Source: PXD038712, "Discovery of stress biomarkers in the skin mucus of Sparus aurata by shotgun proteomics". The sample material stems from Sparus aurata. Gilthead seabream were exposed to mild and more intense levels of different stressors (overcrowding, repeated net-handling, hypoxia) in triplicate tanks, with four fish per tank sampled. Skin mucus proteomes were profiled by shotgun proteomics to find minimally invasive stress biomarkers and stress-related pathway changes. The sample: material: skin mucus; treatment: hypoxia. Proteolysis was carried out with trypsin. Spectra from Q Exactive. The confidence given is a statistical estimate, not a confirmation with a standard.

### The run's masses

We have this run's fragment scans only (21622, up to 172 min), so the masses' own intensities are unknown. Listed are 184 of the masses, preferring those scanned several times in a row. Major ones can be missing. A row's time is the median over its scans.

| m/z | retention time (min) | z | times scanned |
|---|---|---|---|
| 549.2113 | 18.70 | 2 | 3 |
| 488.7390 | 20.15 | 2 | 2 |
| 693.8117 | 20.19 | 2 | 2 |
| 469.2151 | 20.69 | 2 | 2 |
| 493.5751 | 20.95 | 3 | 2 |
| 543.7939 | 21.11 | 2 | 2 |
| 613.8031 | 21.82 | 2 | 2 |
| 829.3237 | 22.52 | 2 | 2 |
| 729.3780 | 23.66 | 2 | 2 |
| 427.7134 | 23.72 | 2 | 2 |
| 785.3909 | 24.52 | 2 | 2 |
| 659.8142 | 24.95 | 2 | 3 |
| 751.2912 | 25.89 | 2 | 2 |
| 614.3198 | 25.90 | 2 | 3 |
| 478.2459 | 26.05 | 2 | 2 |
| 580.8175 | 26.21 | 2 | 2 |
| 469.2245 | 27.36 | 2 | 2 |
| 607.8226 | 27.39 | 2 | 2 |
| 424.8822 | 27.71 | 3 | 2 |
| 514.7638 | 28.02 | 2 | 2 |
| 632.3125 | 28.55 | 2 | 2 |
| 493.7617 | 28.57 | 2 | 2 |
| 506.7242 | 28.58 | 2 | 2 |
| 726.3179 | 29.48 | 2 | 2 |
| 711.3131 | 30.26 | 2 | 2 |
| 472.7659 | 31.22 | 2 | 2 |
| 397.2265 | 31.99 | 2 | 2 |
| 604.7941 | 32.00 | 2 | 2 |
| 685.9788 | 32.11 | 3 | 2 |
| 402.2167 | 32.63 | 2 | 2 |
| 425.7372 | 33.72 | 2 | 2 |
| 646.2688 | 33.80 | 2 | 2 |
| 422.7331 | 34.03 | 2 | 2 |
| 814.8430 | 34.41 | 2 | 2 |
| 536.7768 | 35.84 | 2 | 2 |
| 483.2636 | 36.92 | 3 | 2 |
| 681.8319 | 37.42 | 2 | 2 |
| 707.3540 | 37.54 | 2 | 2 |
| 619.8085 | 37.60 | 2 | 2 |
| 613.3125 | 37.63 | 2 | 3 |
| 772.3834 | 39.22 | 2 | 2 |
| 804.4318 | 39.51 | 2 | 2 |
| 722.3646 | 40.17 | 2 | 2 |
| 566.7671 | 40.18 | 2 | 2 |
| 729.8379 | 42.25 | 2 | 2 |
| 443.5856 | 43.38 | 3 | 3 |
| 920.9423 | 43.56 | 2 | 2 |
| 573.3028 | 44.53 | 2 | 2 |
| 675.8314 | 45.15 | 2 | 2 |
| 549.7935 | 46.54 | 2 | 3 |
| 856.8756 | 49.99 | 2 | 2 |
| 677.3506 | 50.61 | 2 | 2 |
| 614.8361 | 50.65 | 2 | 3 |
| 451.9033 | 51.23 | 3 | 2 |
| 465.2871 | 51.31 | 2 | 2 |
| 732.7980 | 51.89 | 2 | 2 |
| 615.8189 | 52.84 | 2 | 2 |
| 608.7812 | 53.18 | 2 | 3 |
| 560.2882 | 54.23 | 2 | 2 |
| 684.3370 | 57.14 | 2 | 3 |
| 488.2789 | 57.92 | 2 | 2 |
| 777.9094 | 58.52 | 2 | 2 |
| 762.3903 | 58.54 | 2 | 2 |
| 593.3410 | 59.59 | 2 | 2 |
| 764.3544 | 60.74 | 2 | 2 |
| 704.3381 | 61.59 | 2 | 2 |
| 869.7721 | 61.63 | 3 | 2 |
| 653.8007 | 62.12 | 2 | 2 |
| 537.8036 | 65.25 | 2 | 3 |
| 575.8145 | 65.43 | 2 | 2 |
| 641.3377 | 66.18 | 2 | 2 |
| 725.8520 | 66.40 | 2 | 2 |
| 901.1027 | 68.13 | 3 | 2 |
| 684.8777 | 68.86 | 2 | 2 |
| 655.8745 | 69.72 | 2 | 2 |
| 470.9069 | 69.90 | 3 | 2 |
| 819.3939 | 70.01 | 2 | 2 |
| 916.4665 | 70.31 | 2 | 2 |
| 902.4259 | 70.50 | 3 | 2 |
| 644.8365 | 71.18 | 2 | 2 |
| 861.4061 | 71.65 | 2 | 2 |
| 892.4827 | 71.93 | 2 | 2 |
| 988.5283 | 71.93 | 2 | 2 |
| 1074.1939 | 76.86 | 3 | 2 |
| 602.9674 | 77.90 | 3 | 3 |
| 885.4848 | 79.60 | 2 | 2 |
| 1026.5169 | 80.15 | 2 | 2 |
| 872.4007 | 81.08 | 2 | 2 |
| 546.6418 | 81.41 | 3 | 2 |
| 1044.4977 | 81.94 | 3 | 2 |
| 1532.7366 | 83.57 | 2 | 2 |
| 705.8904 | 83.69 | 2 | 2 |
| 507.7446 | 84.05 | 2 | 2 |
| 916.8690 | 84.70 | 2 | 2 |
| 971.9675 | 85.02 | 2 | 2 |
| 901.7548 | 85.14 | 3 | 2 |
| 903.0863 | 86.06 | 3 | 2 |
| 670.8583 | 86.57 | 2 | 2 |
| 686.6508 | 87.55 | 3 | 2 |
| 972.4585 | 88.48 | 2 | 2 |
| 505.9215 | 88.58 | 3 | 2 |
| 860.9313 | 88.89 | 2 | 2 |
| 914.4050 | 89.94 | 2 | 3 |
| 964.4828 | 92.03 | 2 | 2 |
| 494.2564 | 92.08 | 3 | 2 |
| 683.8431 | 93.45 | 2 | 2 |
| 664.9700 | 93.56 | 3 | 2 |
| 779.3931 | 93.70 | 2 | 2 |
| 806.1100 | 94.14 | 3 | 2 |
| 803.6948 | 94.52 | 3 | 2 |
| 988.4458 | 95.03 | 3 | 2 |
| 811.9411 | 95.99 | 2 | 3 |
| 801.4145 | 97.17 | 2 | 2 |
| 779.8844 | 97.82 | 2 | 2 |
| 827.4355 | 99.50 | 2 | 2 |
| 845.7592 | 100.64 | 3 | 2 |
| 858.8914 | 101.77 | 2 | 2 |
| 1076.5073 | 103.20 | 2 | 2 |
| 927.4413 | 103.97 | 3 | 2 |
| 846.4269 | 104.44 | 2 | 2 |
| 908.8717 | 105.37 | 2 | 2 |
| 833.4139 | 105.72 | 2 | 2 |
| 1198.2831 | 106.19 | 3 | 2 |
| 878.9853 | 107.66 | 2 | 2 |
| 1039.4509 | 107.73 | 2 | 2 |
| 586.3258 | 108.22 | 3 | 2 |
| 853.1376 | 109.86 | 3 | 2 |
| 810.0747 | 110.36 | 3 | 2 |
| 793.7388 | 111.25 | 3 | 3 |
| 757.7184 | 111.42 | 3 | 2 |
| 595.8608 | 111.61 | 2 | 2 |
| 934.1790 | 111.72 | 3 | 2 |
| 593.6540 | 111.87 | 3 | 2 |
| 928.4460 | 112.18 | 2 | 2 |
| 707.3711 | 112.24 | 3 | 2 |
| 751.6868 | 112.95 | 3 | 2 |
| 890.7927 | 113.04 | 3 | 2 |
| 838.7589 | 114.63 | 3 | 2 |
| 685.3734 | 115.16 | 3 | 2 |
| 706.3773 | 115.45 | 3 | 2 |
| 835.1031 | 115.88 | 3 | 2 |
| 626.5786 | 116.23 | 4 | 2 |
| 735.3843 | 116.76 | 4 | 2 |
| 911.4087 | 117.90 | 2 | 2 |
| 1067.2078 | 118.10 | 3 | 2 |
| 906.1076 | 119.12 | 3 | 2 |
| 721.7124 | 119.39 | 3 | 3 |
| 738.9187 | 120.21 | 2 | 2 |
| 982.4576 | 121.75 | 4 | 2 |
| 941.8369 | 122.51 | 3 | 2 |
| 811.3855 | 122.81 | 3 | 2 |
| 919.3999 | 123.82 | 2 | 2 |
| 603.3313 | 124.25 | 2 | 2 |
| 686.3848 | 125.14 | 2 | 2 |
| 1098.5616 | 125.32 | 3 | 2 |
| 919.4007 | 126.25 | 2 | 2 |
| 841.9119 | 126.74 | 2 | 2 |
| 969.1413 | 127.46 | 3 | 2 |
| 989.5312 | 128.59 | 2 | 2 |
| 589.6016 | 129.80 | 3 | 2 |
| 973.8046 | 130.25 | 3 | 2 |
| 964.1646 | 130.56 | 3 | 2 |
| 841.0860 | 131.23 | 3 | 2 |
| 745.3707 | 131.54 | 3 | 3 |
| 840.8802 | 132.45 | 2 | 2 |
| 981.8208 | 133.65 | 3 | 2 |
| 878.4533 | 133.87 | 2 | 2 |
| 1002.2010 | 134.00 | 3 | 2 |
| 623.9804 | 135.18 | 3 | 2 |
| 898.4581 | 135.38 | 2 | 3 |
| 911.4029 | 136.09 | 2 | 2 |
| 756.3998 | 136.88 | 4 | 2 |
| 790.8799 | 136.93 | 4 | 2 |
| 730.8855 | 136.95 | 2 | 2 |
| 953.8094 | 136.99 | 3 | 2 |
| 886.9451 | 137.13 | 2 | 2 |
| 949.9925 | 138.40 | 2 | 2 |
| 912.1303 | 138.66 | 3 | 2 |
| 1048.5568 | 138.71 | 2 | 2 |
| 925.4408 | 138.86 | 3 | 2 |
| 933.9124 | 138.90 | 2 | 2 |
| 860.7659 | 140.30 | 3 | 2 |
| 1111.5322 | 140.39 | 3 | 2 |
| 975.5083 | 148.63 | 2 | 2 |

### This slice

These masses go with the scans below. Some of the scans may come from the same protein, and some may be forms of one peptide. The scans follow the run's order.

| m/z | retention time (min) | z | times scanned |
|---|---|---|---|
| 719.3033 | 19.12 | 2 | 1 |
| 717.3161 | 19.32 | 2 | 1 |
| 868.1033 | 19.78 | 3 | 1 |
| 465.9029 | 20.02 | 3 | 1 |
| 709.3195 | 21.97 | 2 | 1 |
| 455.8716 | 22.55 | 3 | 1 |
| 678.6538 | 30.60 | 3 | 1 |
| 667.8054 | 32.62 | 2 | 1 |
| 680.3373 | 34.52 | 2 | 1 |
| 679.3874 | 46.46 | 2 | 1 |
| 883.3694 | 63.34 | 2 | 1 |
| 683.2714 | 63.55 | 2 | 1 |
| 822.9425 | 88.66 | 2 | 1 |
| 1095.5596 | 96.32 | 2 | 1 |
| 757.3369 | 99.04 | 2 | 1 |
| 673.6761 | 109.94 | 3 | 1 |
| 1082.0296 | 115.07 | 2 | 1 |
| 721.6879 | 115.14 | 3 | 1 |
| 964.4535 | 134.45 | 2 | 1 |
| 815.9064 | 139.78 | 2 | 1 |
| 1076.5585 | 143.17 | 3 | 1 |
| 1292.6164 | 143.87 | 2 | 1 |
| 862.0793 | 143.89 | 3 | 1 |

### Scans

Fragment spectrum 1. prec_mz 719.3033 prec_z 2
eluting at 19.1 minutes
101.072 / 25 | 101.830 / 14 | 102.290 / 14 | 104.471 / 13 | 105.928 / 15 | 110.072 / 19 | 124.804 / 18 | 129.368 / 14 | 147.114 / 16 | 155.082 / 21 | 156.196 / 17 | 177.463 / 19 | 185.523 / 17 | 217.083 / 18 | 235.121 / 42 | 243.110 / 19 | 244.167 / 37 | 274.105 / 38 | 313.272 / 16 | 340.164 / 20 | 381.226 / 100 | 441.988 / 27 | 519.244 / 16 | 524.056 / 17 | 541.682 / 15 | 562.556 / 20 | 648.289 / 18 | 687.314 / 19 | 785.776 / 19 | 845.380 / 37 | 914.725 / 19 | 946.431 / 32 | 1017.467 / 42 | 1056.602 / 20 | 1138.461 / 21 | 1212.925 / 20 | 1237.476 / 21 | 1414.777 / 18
Candidates, best first: {"TDGM[+15.9949]ATGYEDPHK": 0.99}
Fragment assignments: 110.072 -> H immonium | 147.114 -> y1 | 217.083 -> b2 | 274.105 -> b3 | 381.226 -> y3 | 845.380 -> y7 | 946.431 -> y8 | 1017.467 -> y9

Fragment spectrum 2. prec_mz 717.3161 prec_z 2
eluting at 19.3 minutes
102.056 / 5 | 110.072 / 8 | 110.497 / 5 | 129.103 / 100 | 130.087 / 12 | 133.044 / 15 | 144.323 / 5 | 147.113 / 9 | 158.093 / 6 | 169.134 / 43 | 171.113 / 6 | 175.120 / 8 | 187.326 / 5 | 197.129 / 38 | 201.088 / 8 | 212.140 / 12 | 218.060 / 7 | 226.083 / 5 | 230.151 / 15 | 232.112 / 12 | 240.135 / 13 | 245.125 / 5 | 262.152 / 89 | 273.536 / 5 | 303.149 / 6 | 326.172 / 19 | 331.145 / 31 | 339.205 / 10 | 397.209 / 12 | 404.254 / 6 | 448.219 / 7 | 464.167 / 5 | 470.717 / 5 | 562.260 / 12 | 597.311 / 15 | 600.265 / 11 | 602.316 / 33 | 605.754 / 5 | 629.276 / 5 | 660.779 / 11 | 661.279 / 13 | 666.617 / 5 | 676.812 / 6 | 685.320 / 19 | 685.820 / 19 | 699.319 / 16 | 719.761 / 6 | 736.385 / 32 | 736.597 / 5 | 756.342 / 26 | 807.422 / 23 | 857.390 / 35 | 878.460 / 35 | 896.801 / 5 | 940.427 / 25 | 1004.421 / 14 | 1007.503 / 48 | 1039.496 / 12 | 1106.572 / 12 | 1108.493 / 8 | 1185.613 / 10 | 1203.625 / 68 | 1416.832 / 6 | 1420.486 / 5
Candidates, best first: {"IGC[+57.0215]VM[+15.9949]TGHNADSR": 0.99}
Fragment assignments: 110.072 -> H immonium | 133.044 -> C(cam) immonium | 158.093 -> y1-NH3 | 171.113 -> b2 | 175.120 -> y1 | 245.125 -> y2-NH3 | 262.152 -> y2 | 303.149 -> a3 | 331.145 -> b3 | 448.219 -> y4 | 464.167 -> int(GC[+57.0215]VM[+15.9949]) | 562.260 -> y5 | 660.779 -> y12 2+ | 661.279 -> y12 2+ M+1 | 685.320 -> precursor-CH4SO 2+ | 685.820 -> precursor-CH4SO 2+ M+1 | 699.319 -> y6 | 756.342 -> y7 | 857.390 -> y8 | 940.427 -> y9-CH4SO | 1004.421 -> y9 | 1039.496 -> y10-CH4SO | 1108.493 -> b11-CH4SO
Looks chimeric with: TKPVEAAGSSTGSIK/2 at m/z 716.89, with 147.113 -> y1 | 230.151 -> b2 | 404.254 -> y4 | 736.385 -> y8 | 807.422 -> y9 | 878.460 -> y10 | 1007.503 -> y11 | 1106.572 -> y12 | 1203.625 -> y13

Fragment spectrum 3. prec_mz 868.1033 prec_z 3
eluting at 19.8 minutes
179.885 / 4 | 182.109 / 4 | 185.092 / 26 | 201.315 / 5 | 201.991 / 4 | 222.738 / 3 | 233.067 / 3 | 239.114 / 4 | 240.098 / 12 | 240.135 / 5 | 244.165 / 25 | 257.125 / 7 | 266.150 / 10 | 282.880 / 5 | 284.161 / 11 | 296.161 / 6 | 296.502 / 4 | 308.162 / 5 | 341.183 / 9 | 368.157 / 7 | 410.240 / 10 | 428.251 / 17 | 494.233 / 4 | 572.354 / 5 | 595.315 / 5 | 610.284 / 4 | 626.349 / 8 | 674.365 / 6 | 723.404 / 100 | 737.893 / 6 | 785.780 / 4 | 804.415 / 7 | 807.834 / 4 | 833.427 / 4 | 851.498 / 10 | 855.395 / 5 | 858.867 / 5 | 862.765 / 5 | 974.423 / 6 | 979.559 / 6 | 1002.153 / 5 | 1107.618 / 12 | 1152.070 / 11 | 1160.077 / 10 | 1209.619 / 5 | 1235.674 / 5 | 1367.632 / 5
Candidates, best first: none found

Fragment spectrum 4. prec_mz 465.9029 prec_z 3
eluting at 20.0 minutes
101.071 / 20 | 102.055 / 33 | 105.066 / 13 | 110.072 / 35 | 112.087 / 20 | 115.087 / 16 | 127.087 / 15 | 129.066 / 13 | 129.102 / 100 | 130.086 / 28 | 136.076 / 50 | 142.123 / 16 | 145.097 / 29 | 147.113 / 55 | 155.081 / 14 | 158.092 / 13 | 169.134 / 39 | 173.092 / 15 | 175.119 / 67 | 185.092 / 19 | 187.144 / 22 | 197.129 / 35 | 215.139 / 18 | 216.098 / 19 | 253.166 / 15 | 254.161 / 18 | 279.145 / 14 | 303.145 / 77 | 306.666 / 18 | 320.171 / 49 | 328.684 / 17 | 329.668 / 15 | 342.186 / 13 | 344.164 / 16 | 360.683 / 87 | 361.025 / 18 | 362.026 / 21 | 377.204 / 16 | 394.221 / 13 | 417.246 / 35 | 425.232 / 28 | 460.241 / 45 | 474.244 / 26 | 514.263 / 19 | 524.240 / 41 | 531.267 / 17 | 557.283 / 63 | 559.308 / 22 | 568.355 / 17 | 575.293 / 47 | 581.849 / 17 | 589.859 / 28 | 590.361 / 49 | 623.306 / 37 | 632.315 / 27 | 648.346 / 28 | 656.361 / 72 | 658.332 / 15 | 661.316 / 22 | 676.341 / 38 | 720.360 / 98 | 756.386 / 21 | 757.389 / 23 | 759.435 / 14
Candidates, best first: {"YRPGTTPVM[+15.9949]TEK": 0.99}
Fragment assignments: 102.055 -> E immonium | 112.087 -> R-NH3 immonium | 129.102 -> y1-H2O | 130.086 -> y1-NH3 | 136.076 -> Y immonium | 147.113 -> y1 | 279.145 -> b5-H2O 2+ | 303.145 -> b2-NH3 | 320.171 -> b2 | 328.684 -> y6-CH4SO 2+ | 329.668 -> b6-H2O 2+ | 344.164 -> int(PVM[+15.9949]) | 360.683 -> y6 2+ | 377.204 -> y3 | 460.241 -> y4-CH4SO | 474.244 -> b4 | 524.240 -> y4 | 557.283 -> b5-H2O | 559.308 -> y5-CH4SO | 575.293 -> b5 | 623.306 -> y5 | 648.346 -> a6 | 656.361 -> y6-CH4SO | 658.332 -> b6-H2O | 676.341 -> b6 | 720.360 -> y6

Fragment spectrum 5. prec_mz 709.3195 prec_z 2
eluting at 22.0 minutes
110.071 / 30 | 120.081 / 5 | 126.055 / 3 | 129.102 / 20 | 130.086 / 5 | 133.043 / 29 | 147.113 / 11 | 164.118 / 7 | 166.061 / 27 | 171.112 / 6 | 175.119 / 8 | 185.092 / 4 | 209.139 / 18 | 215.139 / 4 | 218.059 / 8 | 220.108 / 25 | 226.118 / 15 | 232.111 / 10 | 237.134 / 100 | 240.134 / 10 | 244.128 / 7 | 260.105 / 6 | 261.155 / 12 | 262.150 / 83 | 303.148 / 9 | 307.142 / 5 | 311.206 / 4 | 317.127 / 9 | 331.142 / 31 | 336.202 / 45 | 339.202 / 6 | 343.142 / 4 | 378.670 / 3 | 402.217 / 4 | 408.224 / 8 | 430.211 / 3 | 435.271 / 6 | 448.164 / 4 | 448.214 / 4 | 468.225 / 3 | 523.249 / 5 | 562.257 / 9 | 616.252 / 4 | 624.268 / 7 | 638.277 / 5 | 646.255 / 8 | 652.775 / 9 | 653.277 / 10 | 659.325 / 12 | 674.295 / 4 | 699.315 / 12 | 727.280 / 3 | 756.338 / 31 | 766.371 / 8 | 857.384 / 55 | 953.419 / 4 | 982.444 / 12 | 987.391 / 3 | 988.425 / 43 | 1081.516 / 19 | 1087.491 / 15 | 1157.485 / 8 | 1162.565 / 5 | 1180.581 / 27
Compared with scan 2, this peptide measures about 15.99 Da lighter. The peaks in common include scan 2's b3, y1, y2, y4, y5, y6, y7 and y8. Moved by the same mass, divided by the ion's charge: scan 2's y9 to 988.425, y12 2+ to 652.775.
Candidates, best first: {"IGC[+57.0215]VMTGHNADSR": 0.99}
Fragment assignments: 110.071 -> H immonium | 133.043 -> C(cam) immonium | 171.112 -> b2 | 175.119 -> y1 | 262.150 -> y2 | 303.148 -> a3 | 317.127 -> int(GC[+57.0215]V) | 331.142 -> b3 | 378.670 -> y7 2+ | 402.217 -> a4 | 430.211 -> b4 | 448.164 -> int(GC[+57.0215]VM) | 448.214 -> y4 | 562.257 -> y5 | 624.268 -> y11 2+ | 652.775 -> y12 2+ | 653.277 -> y12 2+ M+1 | 699.315 -> y6 | 756.338 -> y7 | 857.384 -> y8 | 988.425 -> y9 | 1087.491 -> y10
Looks chimeric with: VHVVTDKDDFNK/2 at m/z 708.86, with 147.113 -> y1 | 237.134 -> b2 | 261.155 -> y2 | 336.202 -> b3 | 408.224 -> y3 | 435.271 -> b4 | 523.249 -> y4 | 638.277 -> y5 | 766.371 -> y6 | 982.444 -> y8 | 1081.516 -> y9 | 1180.581 -> y10

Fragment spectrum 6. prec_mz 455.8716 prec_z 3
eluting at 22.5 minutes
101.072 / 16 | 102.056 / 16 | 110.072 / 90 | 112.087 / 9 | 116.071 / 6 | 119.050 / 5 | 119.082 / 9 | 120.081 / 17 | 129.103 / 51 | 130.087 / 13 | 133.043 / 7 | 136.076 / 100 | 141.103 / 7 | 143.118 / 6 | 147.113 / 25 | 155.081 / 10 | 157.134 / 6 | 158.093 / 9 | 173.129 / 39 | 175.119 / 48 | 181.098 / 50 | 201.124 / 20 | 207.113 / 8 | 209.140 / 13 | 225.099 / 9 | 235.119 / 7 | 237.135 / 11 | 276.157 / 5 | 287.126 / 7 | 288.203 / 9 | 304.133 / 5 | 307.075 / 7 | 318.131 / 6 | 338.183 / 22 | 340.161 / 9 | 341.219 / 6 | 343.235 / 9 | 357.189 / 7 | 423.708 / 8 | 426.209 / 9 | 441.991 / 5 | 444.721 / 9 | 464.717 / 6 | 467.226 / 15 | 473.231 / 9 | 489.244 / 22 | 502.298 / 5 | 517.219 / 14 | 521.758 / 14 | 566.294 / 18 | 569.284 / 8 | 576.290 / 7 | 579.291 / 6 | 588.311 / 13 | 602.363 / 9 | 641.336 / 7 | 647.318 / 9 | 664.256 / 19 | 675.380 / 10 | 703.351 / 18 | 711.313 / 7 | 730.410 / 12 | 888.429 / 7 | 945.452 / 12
Candidates, best first: {"YC[+57.0215]PGGQHVEYR": 0.99}
Fragment assignments: 101.072 -> Q immonium | 102.056 -> E immonium | 110.072 -> H immonium | 112.087 -> R-NH3 immonium | 133.043 -> C(cam) immonium | 136.076 -> Y immonium | 158.093 -> y1-NH3 | 175.119 -> y1 | 338.183 -> y2 | 340.161 -> int(PGGQ) | 444.721 -> y7 2+ | 464.717 -> y8-NH3 2+ | 467.226 -> y3 | 473.231 -> y8 2+ | 521.758 -> y9 2+ | 566.294 -> y4 | 576.290 -> int(PGGQHV) | 703.351 -> y5 | 888.429 -> y7 | 945.452 -> y8

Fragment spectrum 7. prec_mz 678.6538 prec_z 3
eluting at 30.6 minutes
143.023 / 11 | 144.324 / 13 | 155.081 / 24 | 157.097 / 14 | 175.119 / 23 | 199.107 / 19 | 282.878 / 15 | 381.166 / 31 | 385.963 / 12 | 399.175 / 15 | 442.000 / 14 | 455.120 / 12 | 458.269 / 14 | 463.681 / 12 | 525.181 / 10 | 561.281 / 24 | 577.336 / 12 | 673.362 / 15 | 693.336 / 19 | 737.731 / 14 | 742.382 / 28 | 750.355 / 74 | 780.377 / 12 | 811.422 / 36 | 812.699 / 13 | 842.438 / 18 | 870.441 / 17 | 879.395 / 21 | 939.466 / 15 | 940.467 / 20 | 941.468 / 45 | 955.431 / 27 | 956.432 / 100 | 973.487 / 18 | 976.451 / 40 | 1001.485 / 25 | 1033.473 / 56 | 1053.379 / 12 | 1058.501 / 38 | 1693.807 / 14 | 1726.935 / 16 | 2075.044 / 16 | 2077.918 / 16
Candidates, best first: {"IRQETNQMGPEGGTLC[+57.0215]SR": 0.90}
Fragment assignments: 175.119 -> y1 | 693.336 -> y6 | 742.382 -> b6 | 750.355 -> y7 | 870.441 -> b7 | 879.395 -> y8 | 973.487 -> a8 | 976.451 -> y9 | 1001.485 -> b8 | 1033.473 -> y10 | 1058.501 -> b9

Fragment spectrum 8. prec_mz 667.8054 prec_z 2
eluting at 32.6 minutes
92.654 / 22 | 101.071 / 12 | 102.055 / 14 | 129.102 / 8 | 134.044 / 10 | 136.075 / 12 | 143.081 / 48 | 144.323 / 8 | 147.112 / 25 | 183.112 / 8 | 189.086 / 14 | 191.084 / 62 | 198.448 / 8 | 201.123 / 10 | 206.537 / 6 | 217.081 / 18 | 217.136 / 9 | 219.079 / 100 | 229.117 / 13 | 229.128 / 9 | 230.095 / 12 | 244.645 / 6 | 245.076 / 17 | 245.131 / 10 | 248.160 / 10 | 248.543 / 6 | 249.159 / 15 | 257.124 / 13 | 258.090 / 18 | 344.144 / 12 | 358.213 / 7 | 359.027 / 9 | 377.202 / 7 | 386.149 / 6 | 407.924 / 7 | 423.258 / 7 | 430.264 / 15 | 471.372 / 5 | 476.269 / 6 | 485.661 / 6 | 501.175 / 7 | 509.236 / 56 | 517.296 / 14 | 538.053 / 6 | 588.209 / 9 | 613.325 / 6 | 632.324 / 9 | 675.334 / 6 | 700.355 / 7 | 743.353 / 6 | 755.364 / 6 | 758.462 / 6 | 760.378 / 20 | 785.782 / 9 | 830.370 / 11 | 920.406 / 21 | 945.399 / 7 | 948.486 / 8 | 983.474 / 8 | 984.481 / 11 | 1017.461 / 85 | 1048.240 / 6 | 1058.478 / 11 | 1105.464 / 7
Candidates, best first: {"SMVPC[+57.0215]QDSPSVK": 0.99}
Fragment assignments: 101.071 -> Q immonium | 129.102 -> y1-H2O | 147.112 -> y1 | 191.084 -> a2 | 219.079 -> b2 | 230.095 -> int(PC[+57.0215]-CO) | 258.090 -> int(PC[+57.0215]) | 386.149 -> int(PC[+57.0215]Q) | 430.264 -> y4 | 501.175 -> int(PC[+57.0215]QD) | 509.236 -> y9 2+ | 517.296 -> y5 | 588.209 -> int(PC[+57.0215]QDS) | 632.324 -> y6 | 743.353 -> y7-NH3 | 760.378 -> y7 | 920.406 -> y8 | 1017.461 -> y9

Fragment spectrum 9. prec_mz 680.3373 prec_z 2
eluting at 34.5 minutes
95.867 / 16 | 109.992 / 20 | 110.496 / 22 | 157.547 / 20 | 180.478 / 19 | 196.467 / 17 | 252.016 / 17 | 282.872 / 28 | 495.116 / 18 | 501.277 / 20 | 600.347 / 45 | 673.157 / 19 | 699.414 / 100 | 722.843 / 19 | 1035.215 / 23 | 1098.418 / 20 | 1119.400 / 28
Candidates, best first: {"ASDC[+57.0215]NIVVTQPR": 0.90}
Fragment assignments: 501.277 -> y4 | 600.347 -> y5 | 699.414 -> y6

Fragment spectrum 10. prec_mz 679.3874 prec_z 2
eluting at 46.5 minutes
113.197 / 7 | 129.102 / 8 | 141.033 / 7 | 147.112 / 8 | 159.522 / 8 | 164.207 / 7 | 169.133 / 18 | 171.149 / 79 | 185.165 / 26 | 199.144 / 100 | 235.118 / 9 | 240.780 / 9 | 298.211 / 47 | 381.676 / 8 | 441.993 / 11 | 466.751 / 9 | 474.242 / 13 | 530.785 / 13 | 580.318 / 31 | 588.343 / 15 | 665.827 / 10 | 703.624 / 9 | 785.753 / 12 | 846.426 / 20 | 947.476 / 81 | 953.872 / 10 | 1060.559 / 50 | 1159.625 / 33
Candidates, best first: no peptide assigned

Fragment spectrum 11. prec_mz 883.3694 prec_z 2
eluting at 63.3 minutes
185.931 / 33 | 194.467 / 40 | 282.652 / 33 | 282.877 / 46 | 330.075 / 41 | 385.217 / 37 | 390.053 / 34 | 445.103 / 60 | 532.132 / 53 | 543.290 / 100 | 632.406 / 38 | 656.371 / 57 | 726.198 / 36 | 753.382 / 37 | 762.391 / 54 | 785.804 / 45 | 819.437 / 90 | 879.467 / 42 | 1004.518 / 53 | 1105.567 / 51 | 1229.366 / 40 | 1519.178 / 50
Candidates, best first: {"C[+39.9949]ADDSETANYISAHTK": 0.70, "anything else": 0.30}
Fragment assignments: 330.075 -> b3 | 385.217 -> y3 | 445.103 -> b4 | 532.132 -> b5 | 543.290 -> y5 | 656.371 -> y6 | 819.437 -> y7 | 1004.518 -> y9 | 1105.567 -> y10

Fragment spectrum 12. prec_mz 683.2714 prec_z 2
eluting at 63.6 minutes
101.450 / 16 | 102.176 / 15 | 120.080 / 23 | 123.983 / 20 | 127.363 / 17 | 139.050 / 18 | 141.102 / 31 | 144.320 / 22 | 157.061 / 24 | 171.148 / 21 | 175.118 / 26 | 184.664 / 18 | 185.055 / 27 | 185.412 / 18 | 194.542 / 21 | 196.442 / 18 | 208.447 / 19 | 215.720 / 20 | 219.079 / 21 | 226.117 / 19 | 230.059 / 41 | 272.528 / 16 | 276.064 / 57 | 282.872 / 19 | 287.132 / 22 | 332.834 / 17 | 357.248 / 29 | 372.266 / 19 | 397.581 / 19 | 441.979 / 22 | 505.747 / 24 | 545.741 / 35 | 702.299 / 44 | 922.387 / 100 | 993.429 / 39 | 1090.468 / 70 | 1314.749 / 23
Candidates, best first: {"C[+57.0215]DPAGYYC[+57.0215]GFR": 0.99}
Fragment assignments: 120.080 -> F immonium | 175.118 -> y1 | 226.117 -> int(PAG) | 276.064 -> b2 | 545.741 -> y9 2+ | 702.299 -> y5 | 922.387 -> y7 | 993.429 -> y8 | 1090.468 -> y9

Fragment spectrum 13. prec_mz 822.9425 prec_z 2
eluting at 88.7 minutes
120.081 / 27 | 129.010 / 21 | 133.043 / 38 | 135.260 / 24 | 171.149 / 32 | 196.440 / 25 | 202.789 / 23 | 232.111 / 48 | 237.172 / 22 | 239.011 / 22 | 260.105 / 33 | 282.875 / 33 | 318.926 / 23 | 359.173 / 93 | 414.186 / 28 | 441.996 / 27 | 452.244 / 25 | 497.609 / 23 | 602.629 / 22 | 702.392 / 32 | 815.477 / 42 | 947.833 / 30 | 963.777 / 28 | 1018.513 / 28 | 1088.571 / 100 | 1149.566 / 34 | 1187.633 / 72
Candidates, best first: {"VVC[+57.0215]VVGSELNVNLSR": 0.90}
Fragment assignments: 133.043 -> C(cam) immonium | 171.149 -> a2 | 359.173 -> b3 | 702.392 -> y6 | 815.477 -> y7 | 1088.571 -> y10 | 1187.633 -> y11

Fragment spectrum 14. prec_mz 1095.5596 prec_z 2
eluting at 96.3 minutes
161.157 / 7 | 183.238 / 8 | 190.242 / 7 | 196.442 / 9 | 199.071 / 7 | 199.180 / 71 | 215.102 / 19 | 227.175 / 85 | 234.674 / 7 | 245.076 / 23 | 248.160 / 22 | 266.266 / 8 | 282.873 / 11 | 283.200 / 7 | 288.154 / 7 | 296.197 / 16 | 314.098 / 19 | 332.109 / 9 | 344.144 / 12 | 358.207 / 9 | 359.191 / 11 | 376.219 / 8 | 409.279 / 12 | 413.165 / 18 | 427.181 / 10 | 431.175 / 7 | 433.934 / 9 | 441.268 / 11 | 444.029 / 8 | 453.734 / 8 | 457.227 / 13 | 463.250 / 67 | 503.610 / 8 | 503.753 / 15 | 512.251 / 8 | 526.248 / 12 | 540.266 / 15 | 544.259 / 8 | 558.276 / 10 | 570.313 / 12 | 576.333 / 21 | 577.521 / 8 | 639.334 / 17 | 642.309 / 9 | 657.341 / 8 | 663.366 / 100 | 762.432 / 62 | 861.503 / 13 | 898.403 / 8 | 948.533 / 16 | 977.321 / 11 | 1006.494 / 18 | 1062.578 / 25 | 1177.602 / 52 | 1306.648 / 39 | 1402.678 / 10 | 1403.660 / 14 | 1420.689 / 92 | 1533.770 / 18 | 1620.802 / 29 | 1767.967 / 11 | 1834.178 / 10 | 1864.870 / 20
Candidates, best first: {"LIVDESINEDNSVVSLSQTK": 0.99}
Fragment assignments: 199.180 -> a2 | 215.102 -> int(VD) | 227.175 -> b2 | 245.076 -> int(DE) | 248.160 -> y2 | 288.154 -> int(SLS) | 314.098 -> int(DES-H2O) | 332.109 -> int(DES) | 344.144 -> int(VDE) | 358.207 -> y3-H2O | 359.191 -> y3-NH3 | 376.219 -> y3 | 431.175 -> int(VDES) | 441.268 -> b4 | 457.227 -> int(IVDE) | 463.250 -> y4 | 570.313 -> b5 | 576.333 -> y5 | 639.334 -> b6-H2O | 657.341 -> b6 | 663.366 -> y6 | 762.432 -> y7 | 861.503 -> y8 | 948.533 -> y9 | 1062.578 -> y10 | 1177.602 -> y11 | 1306.648 -> y12 | 1402.678 -> y13-H2O | 1403.660 -> y13-NH3 | 1420.689 -> y13 | 1533.770 -> y14 | 1620.802 -> y15 | 1864.870 -> y17

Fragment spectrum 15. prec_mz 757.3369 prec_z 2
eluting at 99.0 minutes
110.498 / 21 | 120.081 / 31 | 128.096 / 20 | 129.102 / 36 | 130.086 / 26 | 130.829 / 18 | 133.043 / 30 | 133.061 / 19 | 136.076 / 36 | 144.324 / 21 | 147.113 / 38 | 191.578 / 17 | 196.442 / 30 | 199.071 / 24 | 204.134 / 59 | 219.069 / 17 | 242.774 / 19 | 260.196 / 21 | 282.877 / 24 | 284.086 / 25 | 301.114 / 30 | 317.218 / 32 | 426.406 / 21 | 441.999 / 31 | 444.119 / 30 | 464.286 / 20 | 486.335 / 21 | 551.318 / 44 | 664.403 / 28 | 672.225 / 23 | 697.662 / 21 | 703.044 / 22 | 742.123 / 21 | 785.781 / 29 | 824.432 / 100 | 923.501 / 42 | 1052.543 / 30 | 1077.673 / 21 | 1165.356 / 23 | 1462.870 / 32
Candidates, best first: {"EGDC[+57.0215]EVC[+57.0215]LSFLGK": 0.99}
Fragment assignments: 120.081 -> F immonium | 129.102 -> y1-H2O | 130.086 -> y1-NH3 | 133.043 -> C(cam) immonium | 147.113 -> y1 | 204.134 -> y2 | 284.086 -> b3-H2O | 317.218 -> y3 | 444.119 -> b4-H2O | 464.286 -> y4 | 551.318 -> y5 | 664.403 -> y6 | 672.225 -> b6-H2O | 824.432 -> y7 | 923.501 -> y8 | 1052.543 -> y9

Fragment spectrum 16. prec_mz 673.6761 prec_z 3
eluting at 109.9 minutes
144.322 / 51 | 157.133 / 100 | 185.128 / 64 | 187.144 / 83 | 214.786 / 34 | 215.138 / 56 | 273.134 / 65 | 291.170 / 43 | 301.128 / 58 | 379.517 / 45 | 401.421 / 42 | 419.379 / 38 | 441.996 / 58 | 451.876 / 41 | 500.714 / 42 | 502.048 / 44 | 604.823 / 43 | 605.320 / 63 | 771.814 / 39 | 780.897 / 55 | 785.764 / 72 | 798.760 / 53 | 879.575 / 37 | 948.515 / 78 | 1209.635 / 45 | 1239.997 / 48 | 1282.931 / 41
Candidates, best first: {"ALAIDPDDPWLHQC[+57.0215]LVR": 0.60, "anything else": 0.40}
Fragment assignments: 157.133 -> a2 | 185.128 -> b2 | 604.823 -> y9 2+ | 605.320 -> y9 2+ M+1

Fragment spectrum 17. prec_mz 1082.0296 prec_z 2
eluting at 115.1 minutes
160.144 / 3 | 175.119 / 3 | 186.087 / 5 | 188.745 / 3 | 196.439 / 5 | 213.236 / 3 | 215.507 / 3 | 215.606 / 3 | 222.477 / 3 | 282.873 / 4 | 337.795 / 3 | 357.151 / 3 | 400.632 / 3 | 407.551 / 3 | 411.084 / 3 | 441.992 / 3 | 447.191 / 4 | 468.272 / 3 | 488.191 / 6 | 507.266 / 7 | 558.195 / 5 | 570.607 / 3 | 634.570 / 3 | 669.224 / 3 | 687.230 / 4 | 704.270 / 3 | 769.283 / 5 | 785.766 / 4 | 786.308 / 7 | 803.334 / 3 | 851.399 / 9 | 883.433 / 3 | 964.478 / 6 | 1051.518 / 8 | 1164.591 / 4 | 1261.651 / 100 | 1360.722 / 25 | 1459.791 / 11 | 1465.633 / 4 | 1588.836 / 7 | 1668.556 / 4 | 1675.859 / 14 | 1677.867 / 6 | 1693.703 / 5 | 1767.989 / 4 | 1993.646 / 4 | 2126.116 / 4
Candidates, best first: {"NAGNMSEVVPLSLSGAEQGFR": 0.99}
Fragment assignments: 175.119 -> y1 | 186.087 -> b2 | 357.151 -> b4 | 447.191 -> int(MSEV) | 488.191 -> b5 | 507.266 -> y4 | 558.195 -> b6-NH3 | 687.230 -> b7-NH3 | 704.270 -> b7 | 786.308 -> b8-NH3 | 803.334 -> b8 | 851.399 -> y8 | 964.478 -> y9 | 1051.518 -> y10 | 1164.591 -> y11 | 1261.651 -> y12 | 1360.722 -> y13 | 1459.791 -> y14 | 1588.836 -> y15 | 1675.859 -> y16

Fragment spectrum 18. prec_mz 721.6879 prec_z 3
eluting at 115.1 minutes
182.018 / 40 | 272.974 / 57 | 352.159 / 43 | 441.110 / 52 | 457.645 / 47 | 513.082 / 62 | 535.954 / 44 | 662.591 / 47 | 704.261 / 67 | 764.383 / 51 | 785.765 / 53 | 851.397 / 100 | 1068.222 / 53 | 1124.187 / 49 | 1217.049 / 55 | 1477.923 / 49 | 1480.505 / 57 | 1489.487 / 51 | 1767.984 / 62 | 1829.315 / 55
Candidates, best first: {"NAGNMSEVVPLSLSGAEQGFR": 0.60, "anything else": 0.40}
Fragment assignments: 704.261 -> b7 | 764.383 -> y7 | 851.397 -> y8

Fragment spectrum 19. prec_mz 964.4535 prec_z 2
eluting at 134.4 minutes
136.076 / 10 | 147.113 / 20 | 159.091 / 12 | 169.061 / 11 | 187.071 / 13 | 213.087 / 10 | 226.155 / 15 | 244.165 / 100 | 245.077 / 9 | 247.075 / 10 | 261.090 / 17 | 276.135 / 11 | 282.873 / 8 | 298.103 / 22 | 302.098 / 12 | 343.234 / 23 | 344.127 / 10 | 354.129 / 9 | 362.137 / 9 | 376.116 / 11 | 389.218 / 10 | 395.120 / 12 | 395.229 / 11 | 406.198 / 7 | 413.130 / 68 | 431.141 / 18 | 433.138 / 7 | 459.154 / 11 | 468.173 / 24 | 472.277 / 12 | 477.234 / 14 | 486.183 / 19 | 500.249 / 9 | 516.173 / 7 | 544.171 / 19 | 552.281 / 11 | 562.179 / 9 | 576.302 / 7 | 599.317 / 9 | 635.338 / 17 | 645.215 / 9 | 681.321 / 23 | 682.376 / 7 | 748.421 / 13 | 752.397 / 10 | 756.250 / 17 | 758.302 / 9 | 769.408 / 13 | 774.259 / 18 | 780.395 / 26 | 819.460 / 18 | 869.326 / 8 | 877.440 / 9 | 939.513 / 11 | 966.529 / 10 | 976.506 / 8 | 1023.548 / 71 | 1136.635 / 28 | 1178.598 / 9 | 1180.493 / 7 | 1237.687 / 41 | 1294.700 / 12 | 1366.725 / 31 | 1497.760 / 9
Candidates, best first: {"EGEDMETIGFALYEVPK": 0.99}
Fragment assignments: 136.076 -> Y immonium | 147.113 -> y1 | 169.061 -> b2-H2O | 187.071 -> b2 | 226.155 -> y2-H2O | 244.165 -> y2 | 245.077 -> int(ED) | 247.075 -> int(DM) | 261.090 -> int(ME) | 276.135 -> int(GFA) | 298.103 -> b3-H2O | 302.098 -> int(GED) | 343.234 -> y3 | 344.127 -> int(MET-H2O) | 362.137 -> int(MET) | 376.116 -> int(EDM) | 389.218 -> int(IGFA) | 406.198 -> int(LYE) | 413.130 -> b4-H2O | 431.141 -> b4 | 433.138 -> int(GEDM) | 472.277 -> y4 | 477.234 -> int(ALYE) | 544.171 -> b5-H2O | 562.179 -> b5 | 635.338 -> y5 | 748.421 -> y6 | 774.259 -> b7-H2O | 819.460 -> y7 | 966.529 -> y8 | 1023.548 -> y9 | 1136.635 -> y10 | 1237.687 -> y11 | 1366.725 -> y12 | 1497.760 -> y13
Looks chimeric with: FKTEEEAFAWNNEVQQGLSSSIFTK/3 at m/z 964.14, with 395.229 -> y3 | 682.376 -> y6 | 769.408 -> y7 | 939.513 -> y9 | 1294.700 -> y12

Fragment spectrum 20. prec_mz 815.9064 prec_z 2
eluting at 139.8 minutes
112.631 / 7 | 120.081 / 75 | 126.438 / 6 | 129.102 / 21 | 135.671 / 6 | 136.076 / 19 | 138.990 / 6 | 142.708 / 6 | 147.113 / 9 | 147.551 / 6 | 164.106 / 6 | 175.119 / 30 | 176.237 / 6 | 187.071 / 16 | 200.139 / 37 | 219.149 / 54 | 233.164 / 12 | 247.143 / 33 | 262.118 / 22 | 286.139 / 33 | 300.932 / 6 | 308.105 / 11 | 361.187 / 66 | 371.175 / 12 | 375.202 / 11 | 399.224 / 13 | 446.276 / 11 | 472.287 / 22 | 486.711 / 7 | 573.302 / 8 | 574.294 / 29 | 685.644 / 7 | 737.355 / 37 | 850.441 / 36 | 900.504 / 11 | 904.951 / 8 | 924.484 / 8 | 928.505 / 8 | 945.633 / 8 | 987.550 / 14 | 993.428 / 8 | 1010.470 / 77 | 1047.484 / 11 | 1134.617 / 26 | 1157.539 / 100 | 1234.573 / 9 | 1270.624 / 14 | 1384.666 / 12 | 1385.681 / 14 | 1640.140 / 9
Candidates, best first: {"VFNIFC[+57.0215]LYGNVER": 0.99}
Fragment assignments: 120.081 -> F immonium | 136.076 -> Y immonium | 175.119 -> y1 | 219.149 -> a2 | 247.143 -> b2 | 262.118 -> int(FN) | 308.105 -> int(FC[+57.0215]) | 361.187 -> b3 | 375.202 -> int(FNI) | 574.294 -> y5 | 737.355 -> y6 | 850.441 -> y7 | 1010.470 -> y8 | 1157.539 -> y9 | 1270.624 -> y10 | 1384.666 -> y11 | 1385.681 -> y11 M+1

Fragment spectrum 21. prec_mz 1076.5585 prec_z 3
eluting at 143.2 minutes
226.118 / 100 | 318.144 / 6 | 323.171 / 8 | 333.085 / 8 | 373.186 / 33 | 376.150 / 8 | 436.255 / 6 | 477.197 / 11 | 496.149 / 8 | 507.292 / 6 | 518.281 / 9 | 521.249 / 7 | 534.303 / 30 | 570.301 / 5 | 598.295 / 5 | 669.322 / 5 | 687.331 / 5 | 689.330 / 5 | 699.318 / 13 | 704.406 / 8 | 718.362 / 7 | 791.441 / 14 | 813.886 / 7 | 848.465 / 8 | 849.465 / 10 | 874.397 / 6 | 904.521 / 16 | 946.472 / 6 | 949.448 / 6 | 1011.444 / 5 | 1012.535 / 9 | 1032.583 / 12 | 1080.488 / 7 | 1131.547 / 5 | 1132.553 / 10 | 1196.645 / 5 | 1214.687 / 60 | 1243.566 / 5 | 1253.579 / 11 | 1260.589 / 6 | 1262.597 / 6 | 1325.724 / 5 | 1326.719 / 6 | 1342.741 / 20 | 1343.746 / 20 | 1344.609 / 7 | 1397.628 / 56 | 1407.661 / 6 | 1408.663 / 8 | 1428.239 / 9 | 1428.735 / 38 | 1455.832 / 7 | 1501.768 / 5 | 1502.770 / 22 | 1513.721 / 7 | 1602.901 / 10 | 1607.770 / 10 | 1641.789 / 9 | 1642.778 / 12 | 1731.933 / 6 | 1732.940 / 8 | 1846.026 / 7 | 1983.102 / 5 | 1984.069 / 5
Candidates, best first: {"PQFPGASAEFVDHLEFIQPNVISGIPVYR": 0.90}
Fragment assignments: 226.118 -> b2 | 373.186 -> b3 | 534.303 -> y4 | 570.301 -> a6 | 598.295 -> b6 | 704.406 -> y6 | 791.441 -> y7 | 904.521 -> y8 | 1131.547 -> b11 | 1214.687 -> y11 | 1325.724 -> y12-NH3 | 1326.719 -> y12-NH3 M+1 | 1342.741 -> y12 | 1343.746 -> y12 M+1 | 1428.239 -> y26 2+ | 1455.832 -> y13 | 1501.768 -> y27 2+ | 1602.901 -> y14 | 1731.933 -> y15 | 1732.940 -> y15 M+1

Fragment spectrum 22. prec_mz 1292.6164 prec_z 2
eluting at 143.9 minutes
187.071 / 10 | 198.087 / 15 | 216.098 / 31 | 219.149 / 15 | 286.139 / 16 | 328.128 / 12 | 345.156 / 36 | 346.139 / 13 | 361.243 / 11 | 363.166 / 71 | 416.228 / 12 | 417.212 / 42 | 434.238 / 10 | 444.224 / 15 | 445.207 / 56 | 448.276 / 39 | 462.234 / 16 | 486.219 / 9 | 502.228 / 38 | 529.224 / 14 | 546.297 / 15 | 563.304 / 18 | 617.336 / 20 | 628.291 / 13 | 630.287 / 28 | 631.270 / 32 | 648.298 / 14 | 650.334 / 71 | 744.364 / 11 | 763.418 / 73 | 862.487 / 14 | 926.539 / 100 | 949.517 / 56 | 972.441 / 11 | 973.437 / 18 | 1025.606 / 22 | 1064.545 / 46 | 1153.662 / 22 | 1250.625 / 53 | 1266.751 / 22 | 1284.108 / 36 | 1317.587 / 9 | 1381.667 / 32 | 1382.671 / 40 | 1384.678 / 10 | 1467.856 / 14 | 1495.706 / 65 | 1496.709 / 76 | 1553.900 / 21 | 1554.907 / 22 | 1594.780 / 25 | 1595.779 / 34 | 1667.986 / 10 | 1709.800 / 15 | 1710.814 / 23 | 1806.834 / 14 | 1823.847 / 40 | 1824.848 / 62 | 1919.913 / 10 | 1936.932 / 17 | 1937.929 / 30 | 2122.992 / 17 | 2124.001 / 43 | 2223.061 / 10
Candidates, best first: {"QSFVGEINDVNMWDSVLSDSTIK": 0.99}
Fragment assignments: 187.071 -> int(GE) | 198.087 -> b2-H2O | 216.098 -> b2 | 286.139 -> int(VGE) | 345.156 -> b3-H2O | 346.139 -> b3-NH3 | 361.243 -> y3 | 363.166 -> b3 | 434.238 -> a4 | 444.224 -> b4-H2O | 445.207 -> b4-NH3 | 448.276 -> y4 | 462.234 -> b4 | 502.228 -> b5-NH3 | 563.304 -> y5 | 630.287 -> b6-H2O | 631.270 -> b6-NH3 | 648.298 -> b6 | 650.334 -> y6 | 763.418 -> y7 | 862.487 -> y8 | 949.517 -> y9 | 972.441 -> b9-H2O | 1064.545 -> y10 | 1250.625 -> y11 | 1284.108 -> precursor-NH3 2+ | 1317.587 -> b12-NH3 | 1381.667 -> y12 | 1382.671 -> y12 M+1 | 1495.706 -> y13 | 1496.709 -> y13 M+1 | 1594.780 -> y14 | 1595.779 -> y14 M+1 | 1709.800 -> y15 | 1710.814 -> y15 M+1 | 1806.834 -> y16-NH3 | 1823.847 -> y16 | 1824.848 -> y16 M+1 | 1919.913 -> y17-NH3 | 1936.932 -> y17 | 1937.929 -> y17 M+1 | 2122.992 -> y19

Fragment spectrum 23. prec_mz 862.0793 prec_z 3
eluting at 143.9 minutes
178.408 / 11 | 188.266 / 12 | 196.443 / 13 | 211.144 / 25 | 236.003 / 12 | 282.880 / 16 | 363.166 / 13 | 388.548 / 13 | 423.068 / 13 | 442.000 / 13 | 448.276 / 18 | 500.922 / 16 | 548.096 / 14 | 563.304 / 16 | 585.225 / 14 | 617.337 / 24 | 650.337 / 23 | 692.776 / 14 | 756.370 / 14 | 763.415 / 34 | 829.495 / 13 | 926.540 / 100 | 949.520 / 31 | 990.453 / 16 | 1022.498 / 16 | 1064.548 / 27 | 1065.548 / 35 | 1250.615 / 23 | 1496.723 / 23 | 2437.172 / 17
The same neutral mass as scan 22, in a different charge state and at about the same time. The peaks in common include scan 22's b3, y4, y5, y6, y7, y9, y10 and y11.
Candidates, best first: {"QSFVGEINDVNMWDSVLSDSTIK": 0.90}
Fragment assignments: 363.166 -> b3 | 448.276 -> y4 | 563.304 -> y5 | 650.337 -> y6 | 763.415 -> y7 | 949.520 -> y9 | 990.453 -> b9 | 1064.548 -> y10 | 1065.548 -> y10 M+1 | 1250.615 -> y11

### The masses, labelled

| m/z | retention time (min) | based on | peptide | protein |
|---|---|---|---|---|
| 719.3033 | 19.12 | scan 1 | TDGM[+15.9949]ATGYEDPHK | HNRNPL |
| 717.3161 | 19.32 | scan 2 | IGC[+57.0215]VM[+15.9949]TGHNADSR | Proteasome subunit alpha type (A0A671UPK0) |
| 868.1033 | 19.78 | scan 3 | unlabelled | - |
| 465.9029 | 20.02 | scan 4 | YRPGTTPVM[+15.9949]TEK | Proteasome subunit beta (A0A671XE49) |
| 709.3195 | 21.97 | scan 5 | IGC[+57.0215]VMTGHNADSR | Proteasome subunit alpha type (A0A671UPK0) |
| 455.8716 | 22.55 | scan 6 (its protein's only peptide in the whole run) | YC[+57.0215]PGGQHVEYR | vrk3 (rests on one peptide) |
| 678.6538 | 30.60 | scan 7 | IRQETNQMGPEGGTLC[+57.0215]SR | ANK3 |
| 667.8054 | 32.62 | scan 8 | SMVPC[+57.0215]QDSPSVK | LTA4H |
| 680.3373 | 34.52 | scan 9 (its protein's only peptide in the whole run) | ASDC[+57.0215]NIVVTQPR | DHX9 (rests on one peptide) |
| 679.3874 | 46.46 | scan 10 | unlabelled | - |
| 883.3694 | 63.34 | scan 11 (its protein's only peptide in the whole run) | C[+39.9949]ADDSETANYISAHTK (uncertain) | ARIH2, if the peptide is right (rests on one peptide) |
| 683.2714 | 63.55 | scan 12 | C[+57.0215]DPAGYYC[+57.0215]GFR | Proteasome subunit alpha type (A0A671UPK0) |
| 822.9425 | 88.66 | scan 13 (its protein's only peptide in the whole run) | VVC[+57.0215]VVGSELNVNLSR | PADI1 (rests on one peptide) |
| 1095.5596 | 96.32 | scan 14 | LIVDESINEDNSVVSLSQTK | VCP |
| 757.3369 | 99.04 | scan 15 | EGDC[+57.0215]EVC[+57.0215]LSFLGK | MANF |
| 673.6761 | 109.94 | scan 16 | ALAIDPDDPWLHQC[+57.0215]LVR (uncertain) | NAA15, if the peptide is right |
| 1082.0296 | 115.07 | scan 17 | NAGNMSEVVPLSLSGAEQGFR | HNRNPL |
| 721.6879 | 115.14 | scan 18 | NAGNMSEVVPLSLSGAEQGFR (uncertain) | HNRNPL, if the peptide is right |
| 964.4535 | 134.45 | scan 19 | EGEDMETIGFALYEVPK | CAPN1 |
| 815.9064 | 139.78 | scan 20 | VFNIFC[+57.0215]LYGNVER | HNRNPL |
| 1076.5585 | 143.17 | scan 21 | PQFPGASAEFVDHLEFIQPNVISGIPVYR | BCKDHA |
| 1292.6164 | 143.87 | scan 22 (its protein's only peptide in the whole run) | QSFVGEINDVNMWDSVLSDSTIK | Pentraxin family member (A0A671X3E5) (rests on one peptide) |
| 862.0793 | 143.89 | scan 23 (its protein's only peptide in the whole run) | QSFVGEINDVNMWDSVLSDSTIK | Pentraxin family member (A0A671X3E5) (rests on one peptide) |

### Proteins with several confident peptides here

- Scans 1, 17 and 20: 3 peptides of Heterogeneous nuclear ribonucleoprotein L (HNRNPL, A0A671URG9). These scans cover residues 21-33, 335-347 and 510-530 of its 552 residues. Scan 18 may belong here too.
- Scans 2, 5 and 12: 2 peptides of Proteasome subunit alpha type (LOC115597562, A0A671UPK0). These scans cover residues 76-88 and 154-164 of its 246 residues.